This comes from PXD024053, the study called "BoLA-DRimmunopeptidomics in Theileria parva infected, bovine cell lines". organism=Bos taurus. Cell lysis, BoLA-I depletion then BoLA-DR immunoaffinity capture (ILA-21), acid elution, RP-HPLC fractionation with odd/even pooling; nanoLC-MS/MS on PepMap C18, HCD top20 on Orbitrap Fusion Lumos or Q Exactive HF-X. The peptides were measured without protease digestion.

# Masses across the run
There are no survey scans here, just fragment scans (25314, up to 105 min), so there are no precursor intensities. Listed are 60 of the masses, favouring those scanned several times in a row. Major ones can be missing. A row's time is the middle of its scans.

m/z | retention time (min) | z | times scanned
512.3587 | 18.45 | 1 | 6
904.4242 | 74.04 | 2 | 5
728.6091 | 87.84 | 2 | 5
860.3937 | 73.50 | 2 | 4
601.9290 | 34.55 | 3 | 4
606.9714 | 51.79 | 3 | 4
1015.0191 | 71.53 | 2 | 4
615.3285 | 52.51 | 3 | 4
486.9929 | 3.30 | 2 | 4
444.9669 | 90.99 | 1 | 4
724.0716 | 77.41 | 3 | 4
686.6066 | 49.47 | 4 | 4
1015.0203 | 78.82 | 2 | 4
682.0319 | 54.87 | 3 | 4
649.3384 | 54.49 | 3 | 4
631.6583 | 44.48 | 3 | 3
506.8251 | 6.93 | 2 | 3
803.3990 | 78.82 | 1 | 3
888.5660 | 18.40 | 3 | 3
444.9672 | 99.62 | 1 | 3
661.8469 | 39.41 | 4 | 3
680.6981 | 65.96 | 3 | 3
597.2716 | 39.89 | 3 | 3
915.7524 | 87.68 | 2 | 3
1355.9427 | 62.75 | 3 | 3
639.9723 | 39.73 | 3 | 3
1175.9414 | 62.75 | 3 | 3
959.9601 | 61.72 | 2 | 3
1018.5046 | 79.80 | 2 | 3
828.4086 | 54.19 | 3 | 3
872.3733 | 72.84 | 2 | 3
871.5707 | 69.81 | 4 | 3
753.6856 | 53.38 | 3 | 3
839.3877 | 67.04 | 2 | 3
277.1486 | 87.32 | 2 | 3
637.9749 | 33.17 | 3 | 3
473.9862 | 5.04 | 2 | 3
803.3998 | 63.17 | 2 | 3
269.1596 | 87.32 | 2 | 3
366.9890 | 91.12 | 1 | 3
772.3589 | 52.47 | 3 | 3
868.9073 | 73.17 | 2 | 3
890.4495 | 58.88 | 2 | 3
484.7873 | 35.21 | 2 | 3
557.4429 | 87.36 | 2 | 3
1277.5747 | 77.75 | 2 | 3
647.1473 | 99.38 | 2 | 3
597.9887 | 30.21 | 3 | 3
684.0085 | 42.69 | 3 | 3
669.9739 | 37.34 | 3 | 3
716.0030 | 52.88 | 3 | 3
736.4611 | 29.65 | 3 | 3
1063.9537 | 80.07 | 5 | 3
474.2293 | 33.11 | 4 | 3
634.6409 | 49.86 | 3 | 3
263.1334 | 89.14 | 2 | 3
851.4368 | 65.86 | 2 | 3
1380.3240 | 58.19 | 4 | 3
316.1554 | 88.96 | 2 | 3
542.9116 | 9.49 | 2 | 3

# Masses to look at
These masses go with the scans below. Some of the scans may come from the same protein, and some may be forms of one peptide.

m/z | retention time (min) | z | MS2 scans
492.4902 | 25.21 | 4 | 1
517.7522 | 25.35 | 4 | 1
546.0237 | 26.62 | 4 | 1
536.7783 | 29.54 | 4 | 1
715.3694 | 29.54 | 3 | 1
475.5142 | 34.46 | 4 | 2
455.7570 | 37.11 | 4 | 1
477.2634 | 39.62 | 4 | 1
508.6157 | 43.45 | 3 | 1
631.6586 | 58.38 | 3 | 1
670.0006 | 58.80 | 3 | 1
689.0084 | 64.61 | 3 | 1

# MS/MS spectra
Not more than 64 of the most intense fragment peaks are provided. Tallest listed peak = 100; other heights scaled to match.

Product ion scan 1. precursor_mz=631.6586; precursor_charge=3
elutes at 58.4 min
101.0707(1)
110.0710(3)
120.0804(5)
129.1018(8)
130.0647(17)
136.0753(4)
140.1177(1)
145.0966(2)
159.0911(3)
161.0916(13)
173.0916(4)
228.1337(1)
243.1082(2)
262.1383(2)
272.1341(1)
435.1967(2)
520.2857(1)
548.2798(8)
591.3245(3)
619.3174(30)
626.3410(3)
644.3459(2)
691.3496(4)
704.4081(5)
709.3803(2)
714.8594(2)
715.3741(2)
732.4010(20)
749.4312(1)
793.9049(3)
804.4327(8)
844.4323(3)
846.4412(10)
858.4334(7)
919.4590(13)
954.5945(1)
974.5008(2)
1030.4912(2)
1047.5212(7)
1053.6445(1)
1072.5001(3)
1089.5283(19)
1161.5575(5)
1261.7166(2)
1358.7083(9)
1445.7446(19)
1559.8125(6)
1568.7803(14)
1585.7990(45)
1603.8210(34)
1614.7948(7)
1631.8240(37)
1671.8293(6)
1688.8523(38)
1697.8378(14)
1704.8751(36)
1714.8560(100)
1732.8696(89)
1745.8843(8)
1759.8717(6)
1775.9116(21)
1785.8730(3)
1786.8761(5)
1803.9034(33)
Ion assignments: 161.0916 (y2 +AA), 262.1383 (y3 +T), 691.3496 (y6 +RSW), 804.4327 (y7 +L), 919.4590 (y8 +D), 1047.5212 (y9 +Q), 1161.5575 (y10 +N), 272.1341 (b2 +RD), 435.1967 (b3 +Y), 548.2798 (b4 +I), 619.3174 (b5 +A), 732.4010 (b6 +L), 846.4412 (b7 +N), 974.5008 (b8 +Q), 1089.5283 (b9 +D), 1358.7083 (b11 +LR), 1445.7446 (b12 +S), 1631.8240 (b13 +W), 1732.8696 (b14 +T), 1803.9034 (b15 +A), 1030.4912 (y9-NH3), 1603.8210 (y14-H2O), 715.3741 (b6-NH3), 1072.5001 (b9-NH3), 714.8594 (b12-NH3++), 1614.7948 (b13-NH3), 1714.8560 (b14-H2O), 1786.8761 (b15-NH3), 520.2857 (a4), 591.3245 (a5), 704.4081 (a6), 1704.8751 (a14), 1775.9116 (a15), 145.0966 (internal TA-CO), 173.0916 (internal TA), 228.1337 (internal LN), 243.1082 (internal NQ), 101.0707 (Q immonium), 136.0753 (Y immonium), 159.0911 (W immonium)
Call: RDYIALNQDLRSWTAA
Confidence: 99%

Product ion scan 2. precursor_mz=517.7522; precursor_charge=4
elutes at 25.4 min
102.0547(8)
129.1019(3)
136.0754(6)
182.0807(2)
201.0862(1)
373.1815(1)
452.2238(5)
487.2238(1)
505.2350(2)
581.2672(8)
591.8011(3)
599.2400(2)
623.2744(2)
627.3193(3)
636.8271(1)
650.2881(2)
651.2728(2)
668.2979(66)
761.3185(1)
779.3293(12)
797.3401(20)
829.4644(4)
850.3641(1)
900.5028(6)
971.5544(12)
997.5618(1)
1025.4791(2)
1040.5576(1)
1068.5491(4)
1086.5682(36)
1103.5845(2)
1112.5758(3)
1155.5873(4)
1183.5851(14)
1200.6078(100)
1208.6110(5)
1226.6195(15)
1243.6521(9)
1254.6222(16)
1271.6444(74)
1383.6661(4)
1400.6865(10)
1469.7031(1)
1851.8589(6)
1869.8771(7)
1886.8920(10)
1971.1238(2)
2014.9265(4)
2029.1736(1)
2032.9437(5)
Ion assignments: 182.0807 (y1 +Y), 452.2238 (y3 +RN), 581.2672 (y4 +E), 668.2979 (y5 +S), 797.3401 (y6 +E), 829.4644 (b6), 900.5028 (b7 +A), 1086.5682 (b9 +AD), 1200.6078 (b10 +N), 1271.6444 (b11 +A), 1400.6865 (b12 +E), 1886.8920 (b16), 650.2881 (y5-H2O), 651.2728 (y5-NH3), 779.3293 (y6-H2O), 850.3641 (y7-H2O), 1068.5491 (b9-H2O), 1183.5851 (b10-NH3), 591.8011 (b10-H2O++), 1254.6222 (b11-NH3), 627.3193 (b11-H2O++), 1383.6661 (b12-NH3), 1469.7031 (b13-H2O), 1869.8771 (b16-NH3), 1243.6521 (a11), 201.0862 (internal EA), 373.1815 (internal SER), 487.2238 (internal SERN), 102.0547 (E immonium), 136.0754 (Y immonium)
Call: TKRKWEAADNAESERNY
Confidence: 99%

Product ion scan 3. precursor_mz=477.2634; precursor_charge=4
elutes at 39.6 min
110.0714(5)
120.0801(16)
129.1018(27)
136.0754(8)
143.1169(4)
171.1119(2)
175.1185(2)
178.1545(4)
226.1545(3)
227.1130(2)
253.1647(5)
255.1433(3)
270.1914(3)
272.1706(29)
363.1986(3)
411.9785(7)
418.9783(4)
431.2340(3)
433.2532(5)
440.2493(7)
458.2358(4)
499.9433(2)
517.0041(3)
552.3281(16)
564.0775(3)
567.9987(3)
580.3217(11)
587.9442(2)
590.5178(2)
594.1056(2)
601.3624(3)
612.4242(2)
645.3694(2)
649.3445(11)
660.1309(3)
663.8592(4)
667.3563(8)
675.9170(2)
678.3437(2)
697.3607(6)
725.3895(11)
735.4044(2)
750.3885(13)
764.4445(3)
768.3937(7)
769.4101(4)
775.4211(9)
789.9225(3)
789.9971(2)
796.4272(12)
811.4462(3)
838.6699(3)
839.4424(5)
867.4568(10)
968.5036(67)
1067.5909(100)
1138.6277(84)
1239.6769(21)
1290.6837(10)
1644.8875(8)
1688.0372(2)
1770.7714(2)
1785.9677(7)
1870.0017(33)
Ion assignments: 175.1185 (y1 +R), 272.1706 (y2 +P), 458.2358 (y4 +GE), 725.3895 (y7 +PGL), 363.1986 (y7++), 1067.5909 (y10 +VSR), 1138.6277 (y11 +A), 1239.6769 (y12 +T), 663.8592 (y13++ +S), 270.1914 (b2 +LR), 433.2532 (b3 +Y), 580.3217 (b4 +F), 667.3563 (b5 +S), 768.3937 (b6 +T), 839.4424 (b7 +A), 255.1433 (y2-NH3), 253.1647 (b2-NH3), 649.3445 (b5-H2O), 750.3885 (b6-H2O), 552.3281 (a4), 811.4462 (a7), 143.1169 (internal AV-CO), 171.1119 (internal AV), 120.0801 (F immonium), 136.0754 (Y immonium)
Call: LRYFSTAVSRPGLGEPR
Confidence: 99%

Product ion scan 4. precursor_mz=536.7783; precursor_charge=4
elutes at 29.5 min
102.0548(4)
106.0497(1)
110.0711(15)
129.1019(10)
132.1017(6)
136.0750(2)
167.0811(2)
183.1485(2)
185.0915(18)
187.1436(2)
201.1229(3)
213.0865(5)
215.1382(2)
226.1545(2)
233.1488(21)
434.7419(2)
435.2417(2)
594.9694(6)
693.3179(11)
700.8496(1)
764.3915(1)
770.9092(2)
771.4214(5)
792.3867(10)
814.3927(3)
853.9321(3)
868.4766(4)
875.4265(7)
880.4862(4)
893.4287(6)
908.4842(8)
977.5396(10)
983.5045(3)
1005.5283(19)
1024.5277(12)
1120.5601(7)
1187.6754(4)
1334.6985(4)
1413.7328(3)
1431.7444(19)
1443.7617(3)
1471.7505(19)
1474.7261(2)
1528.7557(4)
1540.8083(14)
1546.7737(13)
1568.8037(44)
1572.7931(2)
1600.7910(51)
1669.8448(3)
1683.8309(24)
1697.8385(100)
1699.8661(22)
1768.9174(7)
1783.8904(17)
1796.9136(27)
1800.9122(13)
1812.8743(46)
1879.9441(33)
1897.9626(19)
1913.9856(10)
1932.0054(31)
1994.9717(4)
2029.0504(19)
Ion assignments: 132.1017 (y1 +L), 233.1488 (y2 +T), 814.3927 (y7), 1024.5277 (y9 +PI), 853.9321 (y15++), 1932.0054 (y17 +PK), 2029.0504 (y18 +P), 213.0865 (b2 +DP), 983.5045 (b9), 1120.5601 (b10 +H), 1546.7737 (b14), 1683.8309 (b15 +H), 1812.8743 (b16 +E), 215.1382 (y2-H2O), 1913.9856 (y17-H2O), 700.8496 (b13-NH3++), 1528.7557 (b14-H2O), 1994.9717 (b18-H2O), 185.0915 (a2), 693.3179 (internal PISEHE), 102.0548 (E immonium), 110.0711 (H immonium)
Call: DPPKAHVTHHPISEHEVTL
Confidence: 99%

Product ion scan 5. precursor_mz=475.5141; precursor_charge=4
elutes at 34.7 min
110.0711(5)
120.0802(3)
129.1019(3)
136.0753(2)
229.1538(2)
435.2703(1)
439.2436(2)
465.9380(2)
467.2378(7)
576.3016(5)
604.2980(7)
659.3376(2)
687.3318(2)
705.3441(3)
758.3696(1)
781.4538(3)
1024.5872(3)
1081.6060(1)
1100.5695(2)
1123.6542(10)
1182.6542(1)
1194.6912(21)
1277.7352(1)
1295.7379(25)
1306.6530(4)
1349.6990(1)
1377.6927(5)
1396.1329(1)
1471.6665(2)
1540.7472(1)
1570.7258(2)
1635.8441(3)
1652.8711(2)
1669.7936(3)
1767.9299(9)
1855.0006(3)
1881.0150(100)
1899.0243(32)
Ion assignments: 229.1538 (y2 +PL), 781.4538 (y7), 1024.5872 (y9 +SR), 1123.6542 (y10 +V), 1194.6912 (y11 +A), 1295.7379 (y12 +T), 467.2378 (b3 +RYF), 604.2980 (b4 +H), 705.3441 (b5 +T), 1767.9299 (b15), 1277.7352 (y12-H2O), 687.3318 (b5-H2O), 758.3696 (b6-H2O), 1100.5695 (b9-H2O), 1652.8711 (b14-H2O), 439.2436 (a3), 576.3016 (a4), 1899.0243 (precursor), 110.0711 (H immonium), 120.0802 (F immonium), 136.0753 (Y immonium)
Call: RYFHTAVSRPGLREPL
Confidence: 99%

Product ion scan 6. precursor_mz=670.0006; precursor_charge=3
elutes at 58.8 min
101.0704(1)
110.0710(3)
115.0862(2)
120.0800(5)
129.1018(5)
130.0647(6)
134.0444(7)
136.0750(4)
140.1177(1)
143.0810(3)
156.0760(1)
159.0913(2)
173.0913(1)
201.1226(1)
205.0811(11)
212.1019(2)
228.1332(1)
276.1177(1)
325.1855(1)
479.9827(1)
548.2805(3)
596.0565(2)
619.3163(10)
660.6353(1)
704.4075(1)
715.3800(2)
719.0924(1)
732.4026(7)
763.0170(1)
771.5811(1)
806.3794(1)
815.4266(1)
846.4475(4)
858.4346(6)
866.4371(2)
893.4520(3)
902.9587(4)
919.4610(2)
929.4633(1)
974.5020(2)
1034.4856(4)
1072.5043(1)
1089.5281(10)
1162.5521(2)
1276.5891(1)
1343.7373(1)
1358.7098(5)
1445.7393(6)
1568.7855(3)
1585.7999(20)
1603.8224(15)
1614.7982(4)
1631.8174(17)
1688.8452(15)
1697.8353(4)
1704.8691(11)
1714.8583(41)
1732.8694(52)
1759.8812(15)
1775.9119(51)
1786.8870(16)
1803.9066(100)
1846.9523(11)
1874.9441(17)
Relative to scan 1, this peptide measures about 115.03 Da heavier. Recurring here: scan 1's b7, b8, b9, b11, b12, b13, b14 and b15. Shifted by that mass: scan 1's y2 to 276.1177 (y3 here), y6 to 806.3794 (y7 here), y7 to 919.4610 (y8 here), y8 to 1034.4856 (y9 here), y9 to 1162.5521 (y10 here).
Ion assignments: 134.0444 (y1 +D), 205.0811 (y2 +A), 276.1177 (y3 +A), 806.3794 (y7), 919.4610 (y8 +L), 1034.4856 (y9 +D), 1162.5521 (y10 +Q), 1276.5891 (y11 +N), 548.2805 (b4), 619.3163 (b5 +A), 732.4026 (b6 +L), 846.4475 (b7 +N), 974.5020 (b8 +Q), 1089.5281 (b9 +D), 1358.7098 (b11 +LR), 1445.7393 (b12 +S), 1631.8174 (b13 +W), 1732.8694 (b14 +T), 1803.9066 (b15 +A), 1874.9441 (b16 +A), 715.3800 (b6-NH3), 1072.5043 (b9-NH3), 1614.7982 (b13-NH3), 1714.8583 (b14-H2O), 1786.8870 (b15-NH3), 893.4520 (b15-H2O++), 929.4633 (b16-NH3++), 704.4075 (a6), 1603.8224 (a13), 1704.8691 (a14), 1775.9119 (a15), 1846.9523 (a16), 115.0862 (internal AA-CO), 143.0810 (internal AA), 173.0913 (internal TA), 228.1332 (internal LN), 101.0704 (Q immonium), 136.0750 (Y immonium), 159.0913 (W immonium)
Call: RDYIALNQDLRSWTAAD
Confidence: 99%

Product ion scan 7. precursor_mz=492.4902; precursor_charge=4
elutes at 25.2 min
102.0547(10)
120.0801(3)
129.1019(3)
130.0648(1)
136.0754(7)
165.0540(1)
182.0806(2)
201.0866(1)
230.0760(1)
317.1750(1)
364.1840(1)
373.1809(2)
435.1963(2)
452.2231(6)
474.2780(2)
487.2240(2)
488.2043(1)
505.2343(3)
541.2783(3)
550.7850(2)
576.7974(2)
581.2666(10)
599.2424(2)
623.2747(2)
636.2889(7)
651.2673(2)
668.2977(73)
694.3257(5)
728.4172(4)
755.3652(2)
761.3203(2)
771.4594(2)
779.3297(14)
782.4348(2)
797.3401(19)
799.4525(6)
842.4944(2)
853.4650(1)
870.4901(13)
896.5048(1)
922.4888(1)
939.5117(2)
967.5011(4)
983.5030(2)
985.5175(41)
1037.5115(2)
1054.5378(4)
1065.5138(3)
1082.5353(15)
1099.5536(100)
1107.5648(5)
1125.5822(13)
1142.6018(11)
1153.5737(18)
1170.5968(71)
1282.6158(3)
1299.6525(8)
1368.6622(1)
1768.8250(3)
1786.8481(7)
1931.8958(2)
Against scan 2, this peptide measures about 101.05 Da lighter. Shared peaks include scan 2's y1, y3, y4, y5 and y6. Shifted by that mass: scan 2's b6 to 728.4172 (b5 here), b7 to 799.4525 (b6 here), b9 to 985.5175 (b8 here), b10 to 1099.5536 (b9 here), b11 to 1170.5968 (b10 here).
Ion assignments: 182.0806 (y1 +Y), 452.2231 (y3 +RN), 581.2666 (y4 +E), 668.2977 (y5 +S), 797.3401 (y6 +E), 728.4172 (b5), 799.4525 (b6 +A), 870.4901 (b7 +A), 985.5175 (b8 +D), 1099.5536 (b9 +N), 1170.5968 (b10 +A), 435.1963 (y3-NH3), 651.2673 (y5-NH3), 779.3297 (y6-H2O), 782.4348 (b6-NH3), 853.4650 (b7-NH3), 967.5011 (b8-H2O), 1082.5353 (b9-NH3), 541.2783 (b9-H2O++), 1153.5737 (b10-NH3), 576.7974 (b10-H2O++), 1282.6158 (b11-NH3), 1368.6622 (b12-H2O), 1768.8250 (b15-NH3), 771.4594 (a6), 842.4944 (a7), 1142.6018 (a10), 201.0866 (internal EA), 230.0760 (internal DN), 373.1809 (internal SER), 487.2240 (internal SERN), 102.0547 (E immonium), 136.0754 (Y immonium)
Call: KRKWEAADNAESERNY
Confidence: 99%

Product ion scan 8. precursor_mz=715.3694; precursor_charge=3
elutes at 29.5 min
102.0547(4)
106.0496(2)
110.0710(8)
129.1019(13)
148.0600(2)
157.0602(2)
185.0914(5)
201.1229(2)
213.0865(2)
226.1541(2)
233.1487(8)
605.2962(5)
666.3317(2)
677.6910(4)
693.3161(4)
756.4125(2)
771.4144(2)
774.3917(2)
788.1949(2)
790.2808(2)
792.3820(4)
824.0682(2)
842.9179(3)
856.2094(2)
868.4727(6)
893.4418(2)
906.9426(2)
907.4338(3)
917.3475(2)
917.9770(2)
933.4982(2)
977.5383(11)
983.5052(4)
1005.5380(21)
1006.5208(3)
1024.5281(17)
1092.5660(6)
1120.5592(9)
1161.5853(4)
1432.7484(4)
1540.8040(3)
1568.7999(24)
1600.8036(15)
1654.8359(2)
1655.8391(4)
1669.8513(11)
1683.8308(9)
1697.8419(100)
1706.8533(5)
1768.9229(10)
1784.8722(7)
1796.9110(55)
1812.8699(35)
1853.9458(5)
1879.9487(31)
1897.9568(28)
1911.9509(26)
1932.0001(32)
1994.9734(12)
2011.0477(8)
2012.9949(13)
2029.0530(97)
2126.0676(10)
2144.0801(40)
The same neutral mass as scan 4, in a different charge state and at about the same time. The peaks in common include scan 4's b9, b10, b15, b16, y2, y9, y17 and y18.
Ion assignments: 233.1487 (y2 +TL), 1024.5281 (y9), 1161.5853 (y10 +H), 1706.8533 (y15), 917.9770 (y16++ +K), 1932.0001 (y17 +P), 2029.0530 (y18 +P), 213.0865 (b2 +DP), 983.5052 (b9), 1120.5592 (b10 +H), 1683.8308 (b15), 1812.8699 (b16 +E), 906.9426 (b16++), 1911.9509 (b17 +V), 2012.9949 (b18 +T), 1006.5208 (y9-H2O), 2011.0477 (y18-H2O), 1994.9734 (b18-H2O), 185.0914 (a2), 1092.5660 (a10), 1655.8391 (a15), 1784.8722 (a16), 2144.0801 (precursor), 693.3161 (internal PISEHE), 102.0547 (E immonium), 110.0710 (H immonium)
Call: DPPKAHVTHHPISEHEVTL
Confidence: 99%

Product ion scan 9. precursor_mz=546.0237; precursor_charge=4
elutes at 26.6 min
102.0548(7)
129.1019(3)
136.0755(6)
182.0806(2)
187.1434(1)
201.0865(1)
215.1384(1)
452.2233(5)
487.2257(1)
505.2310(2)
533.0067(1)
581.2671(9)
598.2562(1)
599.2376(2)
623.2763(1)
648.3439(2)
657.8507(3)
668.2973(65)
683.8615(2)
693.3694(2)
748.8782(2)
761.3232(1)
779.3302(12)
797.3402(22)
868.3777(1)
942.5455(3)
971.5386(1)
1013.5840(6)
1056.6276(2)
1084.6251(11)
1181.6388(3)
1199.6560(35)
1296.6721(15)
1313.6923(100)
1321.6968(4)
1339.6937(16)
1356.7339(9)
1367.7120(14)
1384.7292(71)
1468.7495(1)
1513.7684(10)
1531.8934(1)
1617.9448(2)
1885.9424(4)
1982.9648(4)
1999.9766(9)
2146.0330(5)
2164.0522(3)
Compared with scan 2, this peptide measures about 113.09 Da heavier. Shared peaks include scan 2's y1, y3, y4, y5 and y6. Shifted by that mass: that scan's b6 to 942.5455 (b7 here), b7 to 1013.5840 (b8 here), b9 to 1199.6560 (b10 here), b10 to 1313.6923 (b11 here), b11 to 1384.7292 (b12 here).
Ion assignments: 182.0806 (y1 +Y), 452.2233 (y3 +RN), 581.2671 (y4 +E), 668.2973 (y5 +S), 797.3402 (y6 +E), 868.3777 (y7 +A), 215.1384 (b2 +IT), 942.5455 (b7), 1013.5840 (b8 +A), 1084.6251 (b9 +A), 1199.6560 (b10 +D), 1313.6923 (b11 +N), 1384.7292 (b12 +A), 1513.7684 (b13 +E), 1885.9424 (b16 +SER), 1999.9766 (b17 +N), 779.3302 (y6-H2O), 1181.6388 (b10-H2O), 1296.6721 (b11-NH3), 648.3439 (b11-H2O++), 1367.7120 (b12-NH3), 683.8615 (b12-H2O++), 748.8782 (b13-NH3++), 1982.9648 (b17-NH3), 187.1434 (a2), 1056.6276 (a9), 1356.7339 (a12), 201.0865 (internal EA), 487.2257 (internal SERN), 102.0548 (E immonium), 136.0755 (Y immonium)
Call: ITKRKWEAADNAESERNY
Confidence: 99%

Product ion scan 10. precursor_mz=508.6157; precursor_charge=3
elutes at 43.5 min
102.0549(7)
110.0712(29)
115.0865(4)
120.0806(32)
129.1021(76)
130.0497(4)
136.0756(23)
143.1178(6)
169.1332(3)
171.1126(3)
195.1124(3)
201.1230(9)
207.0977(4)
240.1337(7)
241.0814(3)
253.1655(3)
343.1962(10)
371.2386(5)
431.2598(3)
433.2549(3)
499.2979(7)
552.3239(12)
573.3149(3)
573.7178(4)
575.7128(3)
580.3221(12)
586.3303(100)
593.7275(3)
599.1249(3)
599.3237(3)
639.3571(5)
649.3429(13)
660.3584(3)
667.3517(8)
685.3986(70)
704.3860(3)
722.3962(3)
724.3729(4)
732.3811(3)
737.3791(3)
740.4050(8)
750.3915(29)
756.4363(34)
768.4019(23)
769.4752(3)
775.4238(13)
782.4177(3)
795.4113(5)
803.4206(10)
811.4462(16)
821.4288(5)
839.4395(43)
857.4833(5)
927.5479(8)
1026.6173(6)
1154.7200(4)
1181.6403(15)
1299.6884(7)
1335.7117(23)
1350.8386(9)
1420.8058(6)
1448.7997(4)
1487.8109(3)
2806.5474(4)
Against scan 3, the neutral mass is about 382.20 Da lighter. The peaks in common include that scan's b3, b4, b5, b6 and b7. Moved by the same mass: that scan's y7 to 343.1962 (y4 here), y10 to 685.3986 (y7 here), y11 to 756.4363 (y8 here), y12 to 857.4833 (y9 here).
Ion assignments: 343.1962 (y4), 499.2979 (y5 +R), 586.3303 (y6 +S), 685.3986 (y7 +V), 756.4363 (y8 +A), 857.4833 (y9 +T), 433.2549 (b3 +LRY), 580.3221 (b4 +F), 667.3517 (b5 +S), 768.4019 (b6 +T), 839.4395 (b7 +A), 1181.6403 (b10 +VSR), 1335.7117 (b12 +PG), 1448.7997 (b13 +L), 171.1126 (y2-H2O), 253.1655 (b2-NH3), 649.3429 (b5-H2O), 750.3915 (b6-H2O), 821.4288 (b7-H2O), 639.3571 (a5), 740.4050 (a6), 811.4462 (a7), 1420.8058 (a13), 120.0806 (F immonium), 136.0756 (Y immonium)
Call: LRYFSTAVSRPGLG
Confidence: 99%

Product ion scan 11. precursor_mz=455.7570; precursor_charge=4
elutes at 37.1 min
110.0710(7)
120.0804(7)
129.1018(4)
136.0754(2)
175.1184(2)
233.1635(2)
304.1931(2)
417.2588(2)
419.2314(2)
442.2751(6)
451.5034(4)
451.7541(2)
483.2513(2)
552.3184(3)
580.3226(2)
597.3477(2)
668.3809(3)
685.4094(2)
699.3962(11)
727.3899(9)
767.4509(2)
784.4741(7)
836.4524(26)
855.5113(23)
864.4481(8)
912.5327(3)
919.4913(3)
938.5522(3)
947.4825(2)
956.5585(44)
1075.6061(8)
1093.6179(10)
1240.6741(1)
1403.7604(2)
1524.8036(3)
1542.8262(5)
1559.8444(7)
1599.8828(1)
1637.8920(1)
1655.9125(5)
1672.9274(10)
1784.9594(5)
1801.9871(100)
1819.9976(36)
Ion assignments: 175.1184 (y1 +R), 442.2751 (y4 +PGL), 685.4094 (y6 +SR), 784.4741 (y7 +V), 855.5113 (y8 +A), 956.5585 (y9 +T), 1093.6179 (y10 +H), 1240.6741 (y11 +F), 1403.7604 (y12 +Y), 1559.8444 (y13 +R), 1672.9274 (y14 +L), 417.2588 (b3 +FLR), 580.3226 (b4 +Y), 727.3899 (b5 +F), 864.4481 (b6 +H), 483.2513 (b7++ +T), 668.3809 (y6-NH3), 767.4509 (y7-NH3), 938.5522 (y9-H2O), 1075.6061 (y10-H2O), 1542.8262 (y13-NH3), 1655.9125 (y14-NH3), 947.4825 (b7-H2O), 233.1635 (a2), 699.3962 (a5), 836.4524 (a6), 451.5034 (precursor-NH3++++), 1819.9976 (precursor), 110.0710 (H immonium), 120.0804 (F immonium), 136.0754 (Y immonium), 451.7541 (precursor-NH3++++ isotope)
Call: FLRYFHTAVSRPGLR
Confidence: 99%

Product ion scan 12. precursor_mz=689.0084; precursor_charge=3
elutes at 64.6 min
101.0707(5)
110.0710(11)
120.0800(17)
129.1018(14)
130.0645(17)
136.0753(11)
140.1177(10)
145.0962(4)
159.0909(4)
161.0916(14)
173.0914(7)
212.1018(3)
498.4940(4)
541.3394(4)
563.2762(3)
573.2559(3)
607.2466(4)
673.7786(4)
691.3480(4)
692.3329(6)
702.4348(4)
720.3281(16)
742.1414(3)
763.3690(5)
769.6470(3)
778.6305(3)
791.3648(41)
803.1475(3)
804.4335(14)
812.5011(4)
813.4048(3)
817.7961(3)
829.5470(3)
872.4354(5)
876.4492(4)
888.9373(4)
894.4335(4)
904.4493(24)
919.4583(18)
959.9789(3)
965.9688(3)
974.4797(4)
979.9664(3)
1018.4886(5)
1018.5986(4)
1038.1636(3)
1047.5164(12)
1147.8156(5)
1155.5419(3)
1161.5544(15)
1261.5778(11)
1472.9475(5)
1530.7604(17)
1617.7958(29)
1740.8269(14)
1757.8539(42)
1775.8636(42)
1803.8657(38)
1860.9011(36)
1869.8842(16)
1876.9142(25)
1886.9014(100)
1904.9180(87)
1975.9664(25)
Compared with scan 1, this peptide measures about 172.05 Da heavier. The peaks in common include scan 1's y2, y6, y7, y8, y9 and y10. Moved by the same mass: that scan's b3 to 607.2466 (b5 here), b4 to 720.3281 (b6 here), b5 to 791.3648 (b7 here), b6 to 904.4493 (b8 here), b7 to 1018.4886 (b9 here).
Ion assignments: 161.0916 (y2 +AA), 691.3480 (y6), 804.4335 (y7 +L), 919.4583 (y8 +D), 1047.5164 (y9 +Q), 1161.5544 (y10 +N), 607.2466 (b5), 720.3281 (b6 +I), 791.3648 (b7 +A), 904.4493 (b8 +L), 1018.4886 (b9 +N), 1261.5778 (b11 +QD), 1530.7604 (b13 +LR), 1617.7958 (b14 +S), 1803.8657 (b15 +W), 1904.9180 (b16 +T), 1975.9664 (b17 +A), 1886.9014 (b16-H2O), 979.9664 (b17-NH3++), 692.3329 (a6), 763.3690 (a7), 876.4492 (a8), 1876.9142 (a16), 145.0962 (internal TA-CO), 173.0914 (internal TA), 101.0707 (Q immonium), 136.0753 (Y immonium), 159.0909 (W immonium)
Call: DGRDYIALNQDLRSWTAA
Confidence: 99%

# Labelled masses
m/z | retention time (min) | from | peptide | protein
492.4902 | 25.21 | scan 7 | KRKWEAADNAESERNY | a variant or close relative of MHC class I antigen (A0A7S6SPV5)
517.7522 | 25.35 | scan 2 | TKRKWEAADNAESERNY | a variant or close relative of MHC class I antigen (A0A7S6SPV5)
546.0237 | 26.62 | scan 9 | ITKRKWEAADNAESERNY | a variant or close relative of MHC class I antigen (A0A7S6SPV5)
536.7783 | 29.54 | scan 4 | DPPKAHVTHHPISEHEVTL | a variant or close relative of MHC class I antigen (A0A7S6SPV5)
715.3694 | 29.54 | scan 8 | DPPKAHVTHHPISEHEVTL | a variant or close relative of MHC class I antigen (A0A7S6SPV5)
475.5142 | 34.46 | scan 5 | RYFHTAVSRPGLREPL | a variant or close relative of MHC class I antigen (A0A7S6SPV5)
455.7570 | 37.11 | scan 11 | FLRYFHTAVSRPGLR | a variant or close relative of MHC class I antigen (A0A7S6SPV5)
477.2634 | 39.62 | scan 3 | LRYFSTAVSRPGLGEPR | a variant or close relative of MHC class I antigen (A0A7S6SPV5)
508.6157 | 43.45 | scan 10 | LRYFSTAVSRPGLG | a variant or close relative of MHC class I antigen (A0A7S6SPV5)
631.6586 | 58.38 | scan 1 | RDYIALNQDLRSWTAA | a variant or close relative of MHC class I antigen (A0A7S6SPV5)
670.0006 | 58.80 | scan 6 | RDYIALNQDLRSWTAAD | a variant or close relative of MHC class I antigen (A0A7S6SPV5)
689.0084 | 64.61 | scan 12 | DGRDYIALNQDLRSWTAA | a variant or close relative of MHC class I antigen (A0A7S6SPV5)

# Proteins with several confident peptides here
- Scans 1, 2, 3, 4, 5, 6, 7, 8, 9, 10, 11 and 12: 11 peptides of MHC class I antigen (A0A7S6SPV5) or of its close relatives.